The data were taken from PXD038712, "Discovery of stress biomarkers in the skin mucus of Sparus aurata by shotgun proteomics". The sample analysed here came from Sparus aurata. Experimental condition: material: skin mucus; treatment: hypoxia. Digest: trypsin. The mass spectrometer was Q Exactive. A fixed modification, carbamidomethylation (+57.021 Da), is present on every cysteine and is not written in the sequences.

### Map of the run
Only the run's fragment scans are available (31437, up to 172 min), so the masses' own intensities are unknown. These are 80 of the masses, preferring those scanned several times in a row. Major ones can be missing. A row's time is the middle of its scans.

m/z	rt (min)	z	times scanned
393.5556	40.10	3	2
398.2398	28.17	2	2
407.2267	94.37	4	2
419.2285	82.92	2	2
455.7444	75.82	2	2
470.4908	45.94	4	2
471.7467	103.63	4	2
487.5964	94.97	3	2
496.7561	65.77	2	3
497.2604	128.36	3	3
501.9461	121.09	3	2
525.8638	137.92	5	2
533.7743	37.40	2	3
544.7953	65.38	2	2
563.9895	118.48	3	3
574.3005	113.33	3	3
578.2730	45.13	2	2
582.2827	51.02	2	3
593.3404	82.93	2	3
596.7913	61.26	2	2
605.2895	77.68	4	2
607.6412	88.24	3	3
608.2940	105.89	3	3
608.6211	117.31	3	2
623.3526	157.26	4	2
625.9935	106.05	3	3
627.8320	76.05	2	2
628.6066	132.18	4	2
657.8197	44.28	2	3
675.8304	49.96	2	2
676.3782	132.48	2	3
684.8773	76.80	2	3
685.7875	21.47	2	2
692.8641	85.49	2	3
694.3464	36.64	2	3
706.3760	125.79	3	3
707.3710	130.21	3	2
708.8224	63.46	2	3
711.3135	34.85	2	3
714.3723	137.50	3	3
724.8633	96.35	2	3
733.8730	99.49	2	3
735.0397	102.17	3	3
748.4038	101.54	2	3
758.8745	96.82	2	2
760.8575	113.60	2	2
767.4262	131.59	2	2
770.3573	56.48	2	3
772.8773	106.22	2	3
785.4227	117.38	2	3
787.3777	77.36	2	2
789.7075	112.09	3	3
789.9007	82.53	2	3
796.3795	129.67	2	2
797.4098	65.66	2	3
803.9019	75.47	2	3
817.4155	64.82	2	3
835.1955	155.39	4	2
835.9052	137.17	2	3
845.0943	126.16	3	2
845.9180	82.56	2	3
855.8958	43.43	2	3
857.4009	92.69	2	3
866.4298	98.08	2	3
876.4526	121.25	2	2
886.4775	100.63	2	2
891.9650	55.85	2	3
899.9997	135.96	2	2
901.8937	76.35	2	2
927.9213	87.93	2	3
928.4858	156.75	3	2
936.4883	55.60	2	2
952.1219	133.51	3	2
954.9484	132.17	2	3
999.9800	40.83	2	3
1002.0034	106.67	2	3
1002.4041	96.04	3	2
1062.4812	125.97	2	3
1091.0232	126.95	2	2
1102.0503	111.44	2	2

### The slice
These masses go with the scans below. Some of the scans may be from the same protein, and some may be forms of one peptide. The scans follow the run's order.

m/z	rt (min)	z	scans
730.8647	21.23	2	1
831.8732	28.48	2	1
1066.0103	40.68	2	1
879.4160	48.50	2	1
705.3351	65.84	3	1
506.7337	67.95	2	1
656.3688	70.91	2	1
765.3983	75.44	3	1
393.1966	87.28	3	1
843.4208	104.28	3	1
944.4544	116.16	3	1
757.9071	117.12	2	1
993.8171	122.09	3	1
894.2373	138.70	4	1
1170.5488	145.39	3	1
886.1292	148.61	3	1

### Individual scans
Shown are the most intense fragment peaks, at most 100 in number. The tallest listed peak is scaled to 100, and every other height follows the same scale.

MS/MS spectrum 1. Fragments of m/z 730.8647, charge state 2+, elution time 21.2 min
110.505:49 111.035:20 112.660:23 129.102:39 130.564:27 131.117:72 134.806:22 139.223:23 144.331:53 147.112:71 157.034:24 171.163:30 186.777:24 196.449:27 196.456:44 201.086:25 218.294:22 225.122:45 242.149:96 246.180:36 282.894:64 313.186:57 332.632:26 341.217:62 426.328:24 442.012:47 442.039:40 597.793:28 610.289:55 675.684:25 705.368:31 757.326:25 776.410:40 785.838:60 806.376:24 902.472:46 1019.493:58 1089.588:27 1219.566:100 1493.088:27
Suggested sequence: LQAENEASKDEVK (99%)
From: Kinesin-like protein (KIF5B, A0A671WMP3)
Fragment matches: 129.10 -> y1-H2O+, 147.11 -> y1+, 225.12 -> b2-NH3+, 242.15 -> b2+, 246.18 -> y2+, 313.19 -> b3+, 610.29 -> y11++, 705.37 -> y6+, 776.41 -> y7+, 1019.49 -> y9+, 1219.57 -> y11+

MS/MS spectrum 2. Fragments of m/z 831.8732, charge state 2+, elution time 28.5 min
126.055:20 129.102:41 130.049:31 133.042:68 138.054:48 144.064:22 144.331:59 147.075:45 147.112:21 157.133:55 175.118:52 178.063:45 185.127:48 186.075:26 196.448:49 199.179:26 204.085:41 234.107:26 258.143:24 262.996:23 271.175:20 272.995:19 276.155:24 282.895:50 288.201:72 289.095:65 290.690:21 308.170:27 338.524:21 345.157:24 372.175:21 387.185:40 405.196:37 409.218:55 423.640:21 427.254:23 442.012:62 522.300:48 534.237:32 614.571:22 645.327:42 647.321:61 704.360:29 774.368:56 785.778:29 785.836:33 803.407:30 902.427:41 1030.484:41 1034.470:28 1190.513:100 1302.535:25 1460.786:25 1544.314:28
Suggested sequence: ALCQCQQENQDLR (99%)
From: Myosin phosphatase Rho interacting protein (LOC115575949, A0A671WTH7)
Fragment matches: 133.04 -> imm. C(cam), 157.13 -> a2+, 175.12 -> y1+, 185.13 -> b2+, 271.18 -> y2-NH3+, 288.20 -> y2+, 345.16 -> b3+, 645.33 -> y5+, 774.37 -> y6+, 902.43 -> y7+, 1030.48 -> y8+, 1190.51 -> y9+

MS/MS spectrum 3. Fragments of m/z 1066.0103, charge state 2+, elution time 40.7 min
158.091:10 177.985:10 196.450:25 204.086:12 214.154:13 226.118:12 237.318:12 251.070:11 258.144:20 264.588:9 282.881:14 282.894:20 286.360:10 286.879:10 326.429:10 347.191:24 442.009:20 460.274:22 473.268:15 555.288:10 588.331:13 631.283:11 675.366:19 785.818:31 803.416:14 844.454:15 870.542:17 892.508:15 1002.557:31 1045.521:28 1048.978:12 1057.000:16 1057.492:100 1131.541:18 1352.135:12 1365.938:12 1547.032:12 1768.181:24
Suggested sequence: QLDDKDEEINQQSQLAEK (90%)
From: Kinesin-like protein (KIF5B, A0A671WMP3)
Fragment matches: 214.15 -> a2+, 258.14 -> y2-H2O+, 347.19 -> y3+, 460.27 -> y4+, 588.33 -> y5+, 675.37 -> y6+, 803.42 -> y7+, 1045.52 -> y9+, 1057.00 -> p-H2O++, 1057.49 -> p-NH3++

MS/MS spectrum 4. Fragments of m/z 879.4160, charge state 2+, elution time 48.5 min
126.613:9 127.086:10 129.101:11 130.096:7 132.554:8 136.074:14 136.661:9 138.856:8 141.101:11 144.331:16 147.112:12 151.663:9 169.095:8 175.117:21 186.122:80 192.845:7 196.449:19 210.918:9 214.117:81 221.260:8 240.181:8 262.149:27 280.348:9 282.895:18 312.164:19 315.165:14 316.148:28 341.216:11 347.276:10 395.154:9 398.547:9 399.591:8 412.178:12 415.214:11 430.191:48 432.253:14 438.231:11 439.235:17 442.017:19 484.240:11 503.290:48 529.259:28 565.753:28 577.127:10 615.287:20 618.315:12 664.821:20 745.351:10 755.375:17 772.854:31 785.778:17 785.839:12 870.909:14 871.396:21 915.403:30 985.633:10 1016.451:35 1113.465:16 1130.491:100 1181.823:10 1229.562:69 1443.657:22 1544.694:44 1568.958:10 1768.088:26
Suggested sequence: NVTDVVNTCHDAGISR (99%)
From: RNA-splicing ligase RtcB homolog (RTCB, A0A671WMT3)
Fragment matches: 175.12 -> y1+, 186.12 -> a2+, 214.12 -> b2+, 262.15 -> y2+, 315.17 -> b3+, 316.15 -> internal-VTD, 412.18 -> b4-H2O+, 415.21 -> internal-VTDV, 430.19 -> b4+, 432.25 -> y4+, 503.29 -> y5+, 529.26 -> b5+, 565.75 -> y10++, 615.29 -> y11++, 618.32 -> y6+, 664.82 -> y12++, 755.38 -> y7+, 772.85 -> y14++, 915.40 -> y8+, 1016.45 -> y9+, 1113.47 -> y10-NH3+, 1130.49 -> y10+, 1229.56 -> y11+, 1443.66 -> y13+, 1544.69 -> y14+

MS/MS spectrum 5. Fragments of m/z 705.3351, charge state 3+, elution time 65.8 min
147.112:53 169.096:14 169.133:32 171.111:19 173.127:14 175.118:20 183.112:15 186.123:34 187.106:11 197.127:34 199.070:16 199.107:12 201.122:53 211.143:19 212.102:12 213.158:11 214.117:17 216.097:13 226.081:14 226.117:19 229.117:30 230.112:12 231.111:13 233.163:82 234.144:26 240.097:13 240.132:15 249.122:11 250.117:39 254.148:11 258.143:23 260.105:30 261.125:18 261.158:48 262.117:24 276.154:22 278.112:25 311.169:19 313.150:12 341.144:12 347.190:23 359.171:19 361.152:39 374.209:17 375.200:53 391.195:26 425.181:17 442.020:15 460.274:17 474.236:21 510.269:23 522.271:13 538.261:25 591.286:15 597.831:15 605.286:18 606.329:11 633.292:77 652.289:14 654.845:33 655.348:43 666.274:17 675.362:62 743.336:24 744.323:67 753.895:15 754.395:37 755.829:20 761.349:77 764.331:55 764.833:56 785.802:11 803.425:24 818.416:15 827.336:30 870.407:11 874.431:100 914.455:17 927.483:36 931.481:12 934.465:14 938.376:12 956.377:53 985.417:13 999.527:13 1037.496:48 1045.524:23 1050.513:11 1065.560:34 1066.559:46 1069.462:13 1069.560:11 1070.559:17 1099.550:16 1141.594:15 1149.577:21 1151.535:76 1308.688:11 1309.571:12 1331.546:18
Against scan 3, the neutral mass is about 17.02 Da lighter. Recurring here: scan 3's y3+, y4+, y6+, y7+ and y9+.
Suggested sequence: Q(-nh3)LDDKDEEINQQSQLAEK (60%)
From: Kinesin-like protein (KIF5B, A0A671WMP3), if the peptide is right
Fragment matches: 147.11 -> y1+, 197.13 -> a2+, 258.14 -> y2-H2O+, 276.15 -> y2+, 347.19 -> y3+, 460.27 -> y4+, 675.36 -> y6+, 803.43 -> y7+, 827.34 -> b7+, 914.46 -> y8-NH3+, 931.48 -> y8+, 938.38 -> b8-H2O+, 956.38 -> b8+, 1045.52 -> y9+, 1069.46 -> b9+

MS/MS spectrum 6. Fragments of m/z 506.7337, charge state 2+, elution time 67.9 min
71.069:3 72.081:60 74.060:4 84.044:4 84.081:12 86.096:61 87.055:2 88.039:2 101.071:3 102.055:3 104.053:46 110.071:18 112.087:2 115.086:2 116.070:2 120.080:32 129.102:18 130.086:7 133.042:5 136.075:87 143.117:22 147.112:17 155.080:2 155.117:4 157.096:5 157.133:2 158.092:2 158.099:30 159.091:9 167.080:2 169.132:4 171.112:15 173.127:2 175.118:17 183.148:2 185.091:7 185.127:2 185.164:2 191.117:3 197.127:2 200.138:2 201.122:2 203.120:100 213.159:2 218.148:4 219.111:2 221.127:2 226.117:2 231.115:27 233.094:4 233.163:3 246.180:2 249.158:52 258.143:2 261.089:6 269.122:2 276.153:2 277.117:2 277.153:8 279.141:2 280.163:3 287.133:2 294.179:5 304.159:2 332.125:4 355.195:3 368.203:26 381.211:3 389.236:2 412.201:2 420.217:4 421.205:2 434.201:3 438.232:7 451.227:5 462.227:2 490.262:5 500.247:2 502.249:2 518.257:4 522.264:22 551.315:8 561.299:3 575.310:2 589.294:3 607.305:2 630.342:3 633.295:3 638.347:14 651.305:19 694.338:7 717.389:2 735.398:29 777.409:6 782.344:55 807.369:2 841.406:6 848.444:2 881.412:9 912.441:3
Suggested sequence: MVMEAFER (99%)
From: 2-oxoisovalerate dehydrogenase subunit alpha (BCKDHA, A0A671XLX9)
Fragment matches: 72.08 -> imm. V, 84.04 -> imm. E-H2O, 102.06 -> imm. E, 104.05 -> imm. M, 112.09 -> imm. R-NH3, 120.08 -> imm. F, 158.09 -> y1-NH3+, 175.12 -> y1+, 203.12 -> a2+, 231.12 -> b2+, 287.13 -> y2-NH3+, 304.16 -> y2+, 332.13 -> internal-MEA, 434.20 -> y3-NH3+, 451.23 -> y3+, 522.26 -> y4+, 633.30 -> y5-H2O+, 651.31 -> y5+, 782.34 -> y6+, 881.41 -> y7+
Looks chimeric with: YLPSLGYAK [z=2] - 147.11 -> y1+, 218.15 -> y2+, 277.15 -> b2+, 381.21 -> y3+, 438.23 -> y4+, 551.32 -> y5+, 638.35 -> y6+, 735.40 -> y7+

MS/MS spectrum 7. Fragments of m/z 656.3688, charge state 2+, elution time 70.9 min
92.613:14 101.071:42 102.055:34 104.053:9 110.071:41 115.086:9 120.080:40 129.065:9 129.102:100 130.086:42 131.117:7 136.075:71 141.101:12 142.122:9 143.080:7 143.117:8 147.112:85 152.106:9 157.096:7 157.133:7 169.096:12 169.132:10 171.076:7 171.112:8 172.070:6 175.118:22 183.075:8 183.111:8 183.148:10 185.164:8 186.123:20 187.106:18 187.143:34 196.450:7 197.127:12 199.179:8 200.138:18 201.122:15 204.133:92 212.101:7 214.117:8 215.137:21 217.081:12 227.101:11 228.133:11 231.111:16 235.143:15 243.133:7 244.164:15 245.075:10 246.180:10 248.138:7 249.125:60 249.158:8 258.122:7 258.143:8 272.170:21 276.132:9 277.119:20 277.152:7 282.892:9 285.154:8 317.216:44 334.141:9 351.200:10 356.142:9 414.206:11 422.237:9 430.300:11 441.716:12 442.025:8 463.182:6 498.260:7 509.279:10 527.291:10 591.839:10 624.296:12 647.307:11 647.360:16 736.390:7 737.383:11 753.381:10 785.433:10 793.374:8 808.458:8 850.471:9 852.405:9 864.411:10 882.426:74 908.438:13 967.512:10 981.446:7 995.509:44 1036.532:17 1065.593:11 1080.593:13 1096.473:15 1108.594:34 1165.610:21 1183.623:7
Suggested sequence: EAGRIPEEILGK (99%)
From: Dual specificity mitogen-activated protein kinase kinase 2 (MAP2K2, A0A671WQD6)
Fragment matches: 102.06 -> a1+, 129.10 -> y1-H2O+, 130.09 -> y1-NH3+, 147.11 -> y1+, 183.08 -> b2-H2O+, 186.12 -> y2-H2O+, 187.11 -> y2-NH3+, 204.13 -> y2+, 317.22 -> y3+, 356.14 -> internal-PEE, 414.21 -> b4+, 430.30 -> y4+, 441.72 -> b8++, 498.26 -> b9++, 509.28 -> b5-H2O+, 527.29 -> b5+, 591.84 -> y11++, 647.36 -> p-H2O++, 753.38 -> b7+, 785.43 -> y7+, 864.41 -> b8-H2O+, 882.43 -> b8+, 967.51 -> a9+, 995.51 -> b9+, 1080.59 -> a10+, 1108.59 -> b10+, 1165.61 -> b11+

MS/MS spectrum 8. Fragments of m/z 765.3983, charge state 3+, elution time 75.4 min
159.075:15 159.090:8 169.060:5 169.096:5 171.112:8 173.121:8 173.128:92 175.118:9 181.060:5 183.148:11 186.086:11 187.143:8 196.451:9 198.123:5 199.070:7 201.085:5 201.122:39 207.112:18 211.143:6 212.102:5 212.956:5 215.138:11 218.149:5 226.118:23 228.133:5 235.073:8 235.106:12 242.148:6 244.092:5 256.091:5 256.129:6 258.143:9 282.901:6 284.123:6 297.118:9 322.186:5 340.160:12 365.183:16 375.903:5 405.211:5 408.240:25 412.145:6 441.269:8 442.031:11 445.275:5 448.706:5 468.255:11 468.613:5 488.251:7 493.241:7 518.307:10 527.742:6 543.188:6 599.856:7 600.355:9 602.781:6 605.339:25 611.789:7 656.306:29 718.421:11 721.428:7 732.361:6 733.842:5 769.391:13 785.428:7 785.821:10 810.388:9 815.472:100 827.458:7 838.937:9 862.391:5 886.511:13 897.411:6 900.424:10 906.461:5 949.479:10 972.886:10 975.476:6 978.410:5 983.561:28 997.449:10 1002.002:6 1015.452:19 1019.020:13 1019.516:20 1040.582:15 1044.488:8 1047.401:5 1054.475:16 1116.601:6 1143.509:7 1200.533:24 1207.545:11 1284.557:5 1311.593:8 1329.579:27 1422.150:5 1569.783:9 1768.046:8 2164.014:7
Suggested sequence: TGVPQNKPSEDTGPAPISPVFR (99%)
From: SH2 domain containing 3A (sh2d3a, A0A671U1E1)
Fragment matches: 159.08 -> b2+, 175.12 -> y1+, 226.12 -> internal-GPA, 256.13 -> internal-TGP, 258.14 -> b3+, 322.19 -> y2+, 340.16 -> internal-PQN, 408.24 -> y7++, 468.26 -> internal-PQNK, 518.31 -> y4+, 605.34 -> y5+, 656.31 -> b13++, 718.42 -> y6+, 815.47 -> y7+, 886.51 -> y8+, 906.46 -> y17++, 983.56 -> y9+, 1019.02 -> y19++, 1019.52 -> y19++ M+1, 1040.58 -> y10+, 1569.78 -> y15+
Looks chimeric with: TVEGQDMLYQSMK [z=2] - 201.12 -> b2+, 365.18 -> y3+, 493.24 -> y4+, 769.39 -> y6+, 900.42 -> y7+, 1015.45 -> y8+, 1143.51 -> y9+, 1200.53 -> y10+, 1329.58 -> y11+

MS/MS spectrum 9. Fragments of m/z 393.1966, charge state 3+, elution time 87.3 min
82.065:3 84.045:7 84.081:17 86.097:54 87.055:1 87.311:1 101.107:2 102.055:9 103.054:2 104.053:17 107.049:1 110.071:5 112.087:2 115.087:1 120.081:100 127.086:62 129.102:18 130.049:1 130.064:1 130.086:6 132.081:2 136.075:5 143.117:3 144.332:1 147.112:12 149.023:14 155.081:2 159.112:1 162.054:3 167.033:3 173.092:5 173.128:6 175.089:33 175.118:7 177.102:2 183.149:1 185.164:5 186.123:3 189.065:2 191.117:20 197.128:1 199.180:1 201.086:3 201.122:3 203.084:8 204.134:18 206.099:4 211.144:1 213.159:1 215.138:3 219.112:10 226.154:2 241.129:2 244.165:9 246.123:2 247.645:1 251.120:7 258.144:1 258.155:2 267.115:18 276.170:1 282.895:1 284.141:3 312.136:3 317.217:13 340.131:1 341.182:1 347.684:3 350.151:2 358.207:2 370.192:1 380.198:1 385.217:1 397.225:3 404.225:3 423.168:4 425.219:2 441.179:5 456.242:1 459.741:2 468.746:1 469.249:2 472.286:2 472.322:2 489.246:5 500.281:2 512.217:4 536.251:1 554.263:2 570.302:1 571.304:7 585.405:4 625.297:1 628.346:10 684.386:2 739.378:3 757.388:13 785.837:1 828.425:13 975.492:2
Suggested sequence: EAGYATHMIGK (35%)
From: Arylsulfatase I-like (LOC115572073, A0A671X7W9), if the peptide is right
Fragment matches: 84.05 -> imm. E-H2O, 84.08 -> imm. K-NH3, 86.10 -> imm. L/I, 101.11 -> imm. K, 102.06 -> a1+, 104.05 -> imm. M, 110.07 -> imm. H, 129.10 -> y1-H2O+, 130.09 -> y1-NH3+, 136.08 -> imm. Y, 147.11 -> y1+, 159.11 -> y3++, 173.09 -> a2+, 186.12 -> y2-H2O+, 201.09 -> b2+, 204.13 -> y2+, 317.22 -> y3+, 489.25 -> y9++

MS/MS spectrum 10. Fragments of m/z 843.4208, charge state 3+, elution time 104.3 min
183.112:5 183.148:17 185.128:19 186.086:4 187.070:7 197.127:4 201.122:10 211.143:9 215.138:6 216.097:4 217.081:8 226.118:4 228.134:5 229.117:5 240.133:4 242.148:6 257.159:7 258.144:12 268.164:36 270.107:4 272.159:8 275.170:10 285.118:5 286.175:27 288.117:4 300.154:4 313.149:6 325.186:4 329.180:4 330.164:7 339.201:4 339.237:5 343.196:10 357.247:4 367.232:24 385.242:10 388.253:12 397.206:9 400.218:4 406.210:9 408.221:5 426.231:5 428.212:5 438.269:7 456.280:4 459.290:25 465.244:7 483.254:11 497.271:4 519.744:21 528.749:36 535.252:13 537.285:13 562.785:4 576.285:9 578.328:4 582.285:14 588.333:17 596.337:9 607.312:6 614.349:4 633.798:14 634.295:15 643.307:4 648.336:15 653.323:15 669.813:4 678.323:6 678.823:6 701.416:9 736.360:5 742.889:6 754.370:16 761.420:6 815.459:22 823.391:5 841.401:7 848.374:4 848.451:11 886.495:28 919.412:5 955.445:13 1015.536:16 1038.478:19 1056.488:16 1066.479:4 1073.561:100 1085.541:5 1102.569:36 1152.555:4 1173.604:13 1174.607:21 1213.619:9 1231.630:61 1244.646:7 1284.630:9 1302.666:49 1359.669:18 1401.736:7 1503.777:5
Suggested sequence: PIGEGQATSNTIDAASEANLEALQK (99%)
From: Dual specificity mitogen-activated protein kinase kinase 2 (MAP2K2, A0A671WQD6)
Fragment matches: 183.15 -> a2+, 211.14 -> b2+, 257.16 -> y2-H2O+, 258.14 -> y2-NH3+, 268.16 -> b3+, 270.11 -> internal-ASE-H2O, 275.17 -> y2+, 288.12 -> internal-ASE, 300.15 -> internal-IGE, 329.18 -> internal-NTI, 330.16 -> internal-TID, 388.25 -> y3+, 397.21 -> b4+, 428.21 -> internal-EANL, 459.29 -> y4+, 582.29 -> b6+, 588.33 -> y5+, 653.32 -> b7+, 701.42 -> y6+, 736.36 -> b8-H2O+, 754.37 -> b8+, 815.46 -> y7+, 823.39 -> b9-H2O+, 841.40 -> b9+, 886.50 -> y8+, 955.45 -> b10+, 1015.54 -> y9+, 1038.48 -> b11-H2O+, 1056.49 -> b11+, 1085.54 -> y10-NH3+, 1102.57 -> y10+, 1152.56 -> b12-NH3+, 1173.60 -> y11+, 1244.65 -> y12+, 1359.67 -> y13+

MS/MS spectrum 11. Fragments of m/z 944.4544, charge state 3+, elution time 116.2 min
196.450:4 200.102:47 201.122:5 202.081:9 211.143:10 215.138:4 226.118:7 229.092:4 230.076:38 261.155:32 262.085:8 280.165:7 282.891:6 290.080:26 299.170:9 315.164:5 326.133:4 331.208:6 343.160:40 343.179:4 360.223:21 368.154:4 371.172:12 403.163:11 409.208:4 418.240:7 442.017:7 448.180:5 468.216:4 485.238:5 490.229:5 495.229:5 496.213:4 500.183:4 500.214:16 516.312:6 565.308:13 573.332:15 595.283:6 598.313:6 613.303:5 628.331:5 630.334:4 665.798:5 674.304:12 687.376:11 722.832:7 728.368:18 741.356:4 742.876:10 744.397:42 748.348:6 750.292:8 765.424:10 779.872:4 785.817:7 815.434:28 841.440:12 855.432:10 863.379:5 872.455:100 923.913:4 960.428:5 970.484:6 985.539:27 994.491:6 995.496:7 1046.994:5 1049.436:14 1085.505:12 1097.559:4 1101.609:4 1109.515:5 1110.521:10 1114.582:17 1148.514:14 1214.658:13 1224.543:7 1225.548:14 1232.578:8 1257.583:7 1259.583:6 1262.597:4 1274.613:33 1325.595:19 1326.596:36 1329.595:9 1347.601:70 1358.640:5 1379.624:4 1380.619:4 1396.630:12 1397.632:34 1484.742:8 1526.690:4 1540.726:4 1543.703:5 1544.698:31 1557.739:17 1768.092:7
Suggested sequence: AQVGELKDEDFDPICELGAGNGGVVNK (99%)
From: Dual specificity mitogen-activated protein kinase kinase 2 (MAP2K2, A0A671WQD6)
Fragment matches: 200.10 -> b2+, 211.14 -> internal-PI, 229.09 -> internal-GNG, 261.16 -> y2+, 262.09 -> internal-CE-CO, 290.08 -> internal-CE, 299.17 -> b3+, 360.22 -> y3+, 371.17 -> internal-PIC, 403.16 -> internal-ICE, 485.24 -> b5+, 500.21 -> internal-PICE, 516.31 -> y5+, 573.33 -> y6+, 598.31 -> b6+, 613.30 -> internal-PICEL, 665.80 -> b12-NH3++, 674.30 -> b12++, 687.38 -> y7+, 722.83 -> b13++, 742.88 -> y15++, 744.40 -> y8+, 815.43 -> y9+, 841.44 -> b8+, 855.43 -> y10-NH3+, 872.46 -> y10+, 923.91 -> b16++, 970.48 -> b9+, 985.54 -> y11+, 1085.51 -> b10+, 1097.56 -> y12-NH3+, 1114.58 -> y12+, 1232.58 -> b11+, 1257.58 -> y13-NH3+, 1274.61 -> y13+, 1329.60 -> b12-H2O+, 1347.60 -> b12+, 1484.74 -> y15+, 1557.74 -> b14+

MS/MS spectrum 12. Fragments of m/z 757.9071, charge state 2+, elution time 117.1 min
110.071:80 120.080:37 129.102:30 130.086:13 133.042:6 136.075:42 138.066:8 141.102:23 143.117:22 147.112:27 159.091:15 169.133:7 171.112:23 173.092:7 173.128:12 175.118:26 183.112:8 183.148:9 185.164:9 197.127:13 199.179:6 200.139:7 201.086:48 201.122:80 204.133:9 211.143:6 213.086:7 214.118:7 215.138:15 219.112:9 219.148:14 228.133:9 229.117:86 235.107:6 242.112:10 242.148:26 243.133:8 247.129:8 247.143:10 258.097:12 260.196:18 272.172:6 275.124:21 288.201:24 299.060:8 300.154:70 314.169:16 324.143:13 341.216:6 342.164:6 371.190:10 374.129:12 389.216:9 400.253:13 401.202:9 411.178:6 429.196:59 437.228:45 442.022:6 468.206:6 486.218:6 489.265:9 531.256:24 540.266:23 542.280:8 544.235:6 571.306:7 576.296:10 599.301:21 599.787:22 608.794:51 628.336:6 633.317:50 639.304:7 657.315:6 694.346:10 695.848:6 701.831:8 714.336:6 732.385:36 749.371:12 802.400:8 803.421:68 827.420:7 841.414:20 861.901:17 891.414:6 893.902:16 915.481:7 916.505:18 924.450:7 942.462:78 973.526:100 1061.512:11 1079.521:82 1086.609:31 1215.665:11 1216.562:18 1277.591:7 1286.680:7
Suggested sequence: DLAEIGIAVGSNDIK (99%)
From: Kinesin-like protein (KIF5B, A0A671WMP3)
Fragment matches: 129.10 -> y1-H2O+, 130.09 -> y1-NH3+, 147.11 -> y1+, 201.12 -> a2+, 228.13 -> internal-AVG, 229.12 -> b2+, 242.15 -> internal-GIA, 260.20 -> y2+, 300.15 -> b3+, 314.17 -> internal-LAE, 341.22 -> internal-GIAV, 371.19 -> internal-AEIG, 374.13 -> internal-GSND, 401.20 -> a4+, 429.20 -> b4+, 489.27 -> y4+, 542.28 -> b5+, 571.31 -> a6+, 576.30 -> y5+, 599.30 -> b6+, 633.32 -> y6+, 732.39 -> y7+, 803.42 -> y8+, 916.51 -> y9+, 973.53 -> y10+, 1086.61 -> y11+, 1286.68 -> y13+

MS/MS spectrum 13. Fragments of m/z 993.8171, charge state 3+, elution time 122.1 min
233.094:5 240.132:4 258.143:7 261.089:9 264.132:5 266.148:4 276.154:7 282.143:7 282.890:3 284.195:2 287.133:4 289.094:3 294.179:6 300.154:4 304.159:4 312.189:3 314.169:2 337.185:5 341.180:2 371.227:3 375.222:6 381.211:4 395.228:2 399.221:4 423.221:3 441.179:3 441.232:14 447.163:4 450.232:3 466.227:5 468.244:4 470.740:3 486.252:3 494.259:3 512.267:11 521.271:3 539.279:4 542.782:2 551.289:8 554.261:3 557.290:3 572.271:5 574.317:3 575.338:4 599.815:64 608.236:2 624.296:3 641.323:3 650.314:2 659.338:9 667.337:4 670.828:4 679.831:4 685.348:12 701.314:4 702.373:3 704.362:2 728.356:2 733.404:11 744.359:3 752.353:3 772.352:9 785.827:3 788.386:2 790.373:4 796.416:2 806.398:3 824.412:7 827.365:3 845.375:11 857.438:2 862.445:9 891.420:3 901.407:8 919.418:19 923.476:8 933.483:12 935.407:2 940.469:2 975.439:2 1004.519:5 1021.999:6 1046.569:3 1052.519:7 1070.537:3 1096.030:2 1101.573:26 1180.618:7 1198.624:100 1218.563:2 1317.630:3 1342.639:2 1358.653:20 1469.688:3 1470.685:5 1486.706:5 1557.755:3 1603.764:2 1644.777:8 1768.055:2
Suggested sequence: none found

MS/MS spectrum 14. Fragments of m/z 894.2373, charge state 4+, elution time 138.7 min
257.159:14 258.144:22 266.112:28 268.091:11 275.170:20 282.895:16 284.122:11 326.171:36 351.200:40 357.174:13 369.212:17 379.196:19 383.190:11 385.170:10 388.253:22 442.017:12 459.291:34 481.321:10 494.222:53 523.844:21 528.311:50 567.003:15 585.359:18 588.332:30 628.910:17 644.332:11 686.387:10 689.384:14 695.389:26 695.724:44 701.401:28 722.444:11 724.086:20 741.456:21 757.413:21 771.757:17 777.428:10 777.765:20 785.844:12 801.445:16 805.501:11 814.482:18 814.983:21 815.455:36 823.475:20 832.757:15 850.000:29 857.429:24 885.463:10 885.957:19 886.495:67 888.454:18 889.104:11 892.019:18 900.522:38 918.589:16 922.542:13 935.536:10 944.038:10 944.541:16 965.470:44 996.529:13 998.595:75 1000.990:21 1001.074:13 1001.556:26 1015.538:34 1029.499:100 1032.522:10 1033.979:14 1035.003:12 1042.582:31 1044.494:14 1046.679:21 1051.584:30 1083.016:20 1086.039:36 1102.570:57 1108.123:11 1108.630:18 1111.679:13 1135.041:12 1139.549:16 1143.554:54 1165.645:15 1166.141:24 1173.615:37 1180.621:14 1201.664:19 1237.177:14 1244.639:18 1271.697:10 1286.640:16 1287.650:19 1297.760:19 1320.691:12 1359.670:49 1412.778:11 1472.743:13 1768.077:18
Relative to scan 10, the neutral mass is about 1045.68 Da heavier. Recurring here: scan 10's y5+, y7+, y8+, y9+, y10+, y11+, y12+ and y13+.
Suggested sequence: KRPVPLNIKPIGEGQATSNTIDAASEANLEALQK (99%)
From: Dual specificity mitogen-activated protein kinase kinase 2 (MAP2K2, A0A671WQD6)
Fragment matches: 257.16 -> y2-H2O+, 258.14 -> y2-NH3+, 275.17 -> y2+, 357.17 -> internal-NLE, 388.25 -> y3+, 459.29 -> y4+, 481.32 -> b4+, 523.84 -> b9++, 567.00 -> b16+++, 588.33 -> y5+, 628.91 -> b11++, 741.46 -> b14-H2O++, 777.43 -> b22+++, 777.77 -> b22+++ M+1, 805.50 -> b7+, 814.48 -> b15++, 814.98 -> b15++ M+1, 815.46 -> y7+, 850.00 -> b16++, 886.50 -> y8+, 892.02 -> b17-NH3++, 900.52 -> b17++, 918.59 -> b8+, 935.54 -> b18-NH3++, 944.04 -> b18++, 944.54 -> b18++ M+1, 965.47 -> y19-NH3++, 1015.54 -> y9+, 1029.50 -> y20-NH3++, 1042.58 -> b20-H2O++, 1046.68 -> b9+, 1051.58 -> b20++, 1102.57 -> y10+, 1108.12 -> b21++, 1108.63 -> b21++ M+1, 1165.65 -> b22++, 1166.14 -> b22++ M+1, 1173.62 -> y11+, 1244.64 -> y12+, 1359.67 -> y13+, 1472.74 -> y14+

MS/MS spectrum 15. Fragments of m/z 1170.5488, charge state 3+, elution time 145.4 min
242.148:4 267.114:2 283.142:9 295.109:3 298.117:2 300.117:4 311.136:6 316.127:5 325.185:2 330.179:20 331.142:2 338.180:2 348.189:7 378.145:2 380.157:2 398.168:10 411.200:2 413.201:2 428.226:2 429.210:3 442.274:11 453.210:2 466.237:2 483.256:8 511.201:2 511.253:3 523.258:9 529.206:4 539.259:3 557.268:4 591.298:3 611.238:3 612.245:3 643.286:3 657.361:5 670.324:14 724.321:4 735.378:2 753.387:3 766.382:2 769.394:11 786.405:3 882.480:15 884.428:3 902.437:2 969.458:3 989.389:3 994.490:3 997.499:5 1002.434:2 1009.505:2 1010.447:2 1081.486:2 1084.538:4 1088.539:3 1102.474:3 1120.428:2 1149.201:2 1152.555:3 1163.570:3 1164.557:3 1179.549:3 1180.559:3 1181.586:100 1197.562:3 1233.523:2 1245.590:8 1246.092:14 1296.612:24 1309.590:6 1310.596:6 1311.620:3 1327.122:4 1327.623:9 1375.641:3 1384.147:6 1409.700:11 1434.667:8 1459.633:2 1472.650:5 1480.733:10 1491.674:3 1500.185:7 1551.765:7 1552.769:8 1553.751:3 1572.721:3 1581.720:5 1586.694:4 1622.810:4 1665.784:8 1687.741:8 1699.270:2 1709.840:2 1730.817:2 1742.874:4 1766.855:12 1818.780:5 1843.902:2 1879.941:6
Suggested sequence: ISFYMTNYGEEGTHIGSAAALDPSDIVFGQYR (99%)
From: 2-oxoisovalerate dehydrogenase subunit alpha (BCKDHA, A0A671XLX9)
Fragment matches: 267.11 -> internal-YM-CO, 283.14 -> internal-FY-CO, 295.11 -> internal-YM, 300.12 -> internal-DPS, 311.14 -> internal-FY, 330.18 -> b3-H2O+, 338.18 -> y2+, 348.19 -> b3+, 380.16 -> internal-SFY-H2O, 398.17 -> internal-SFY, 413.20 -> internal-LDPS, 466.24 -> y3+, 483.26 -> a4+, 511.25 -> b4+, 523.26 -> y4+, 529.21 -> internal-SFYM, 591.30 -> y10++, 670.32 -> y5+, 769.39 -> y6+, 882.48 -> y7+, 997.50 -> y8+, 1002.43 -> b8-H2O+, 1084.54 -> y9+, 1152.56 -> y22++, 1163.57 -> y10-H2O+, 1181.59 -> y10+, 1245.59 -> y24++, 1246.09 -> y24++ M+1, 1296.61 -> y11+, 1327.12 -> y25++, 1327.62 -> y25++ M+1, 1375.64 -> y26-NH3++, 1384.15 -> y26++, 1409.70 -> y12+, 1434.67 -> y27++, 1480.73 -> y13+, 1491.67 -> y28-NH3++, 1500.19 -> y28++, 1551.77 -> y14+, 1552.77 -> y14+ M+1, 1572.72 -> y29-H2O++, 1581.72 -> y29++, 1622.81 -> y15+, 1709.84 -> y16+, 1766.86 -> y17+, 1879.94 -> y18+

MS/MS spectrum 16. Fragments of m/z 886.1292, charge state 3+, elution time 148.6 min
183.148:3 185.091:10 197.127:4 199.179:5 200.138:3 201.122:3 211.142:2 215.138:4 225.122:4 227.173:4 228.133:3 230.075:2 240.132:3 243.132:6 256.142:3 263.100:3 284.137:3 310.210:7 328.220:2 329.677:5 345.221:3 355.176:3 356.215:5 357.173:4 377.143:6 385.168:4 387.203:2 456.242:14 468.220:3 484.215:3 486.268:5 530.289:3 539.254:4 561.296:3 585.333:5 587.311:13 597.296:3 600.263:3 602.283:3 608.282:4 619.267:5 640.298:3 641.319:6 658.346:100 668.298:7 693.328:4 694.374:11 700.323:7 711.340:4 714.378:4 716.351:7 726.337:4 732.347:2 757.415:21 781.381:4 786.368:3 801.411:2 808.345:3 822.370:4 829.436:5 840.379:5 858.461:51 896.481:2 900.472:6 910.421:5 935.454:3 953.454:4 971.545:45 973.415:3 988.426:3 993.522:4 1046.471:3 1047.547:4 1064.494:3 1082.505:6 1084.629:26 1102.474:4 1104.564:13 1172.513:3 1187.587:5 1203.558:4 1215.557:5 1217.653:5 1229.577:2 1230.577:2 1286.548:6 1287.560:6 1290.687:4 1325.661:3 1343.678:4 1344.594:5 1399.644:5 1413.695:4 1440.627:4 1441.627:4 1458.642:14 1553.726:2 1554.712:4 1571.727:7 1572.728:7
Suggested sequence: not identified

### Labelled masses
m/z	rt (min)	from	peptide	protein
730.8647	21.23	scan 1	LQAENEASKDEVK	KIF5B
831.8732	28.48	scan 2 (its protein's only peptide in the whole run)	ALCQCQQENQDLR	Myosin phosphatase Rho interacting protein (A0A671WTH7) (rests on one peptide)
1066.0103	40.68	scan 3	QLDDKDEEINQQSQLAEK	KIF5B
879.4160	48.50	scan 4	NVTDVVNTCHDAGISR	RTCB
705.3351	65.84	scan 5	Q(-nh3)LDDKDEEINQQSQLAEK (uncertain)	KIF5B, if the peptide is right
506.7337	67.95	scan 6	MVMEAFER	BCKDHA
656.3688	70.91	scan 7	EAGRIPEEILGK	MAP2K2
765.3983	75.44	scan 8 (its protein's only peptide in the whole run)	TGVPQNKPSEDTGPAPISPVFR	sh2d3a (rests on one peptide)
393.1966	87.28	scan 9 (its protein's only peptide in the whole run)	EAGYATHMIGK (only a guess)	Arylsulfatase I-like (A0A671X7W9), if the peptide is right (rests on one peptide)
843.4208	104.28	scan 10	PIGEGQATSNTIDAASEANLEALQK	MAP2K2
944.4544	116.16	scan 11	AQVGELKDEDFDPICELGAGNGGVVNK	MAP2K2
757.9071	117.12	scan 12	DLAEIGIAVGSNDIK	KIF5B
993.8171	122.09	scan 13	unknown	-
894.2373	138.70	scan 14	KRPVPLNIKPIGEGQATSNTIDAASEANLEALQK	MAP2K2
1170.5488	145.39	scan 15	ISFYMTNYGEEGTHIGSAAALDPSDIVFGQYR	BCKDHA
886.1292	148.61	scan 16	unknown	-

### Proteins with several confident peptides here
- Scans 1, 3 and 12: 3 peptides of Kinesin-like protein (KIF5B, A0A671WMP3). These scans cover residues 429-446, 475-487 and 559-573 of its 963 residues. Scan 5 may belong here too.
- Scans 6 and 15: 2 peptides of 2-oxoisovalerate dehydrogenase subunit alpha (BCKDHA, A0A671XLX9). These scans cover residues 129-160 and 390-397 of its 446 residues.
- Scans 7, 10, 11 and 14: 4 peptides of Dual specificity mitogen-activated protein kinase kinase 2 (MAP2K2, A0A671WQD6). These scans cover residues 5-38, 61-87 and 160-171 of its 406 residues.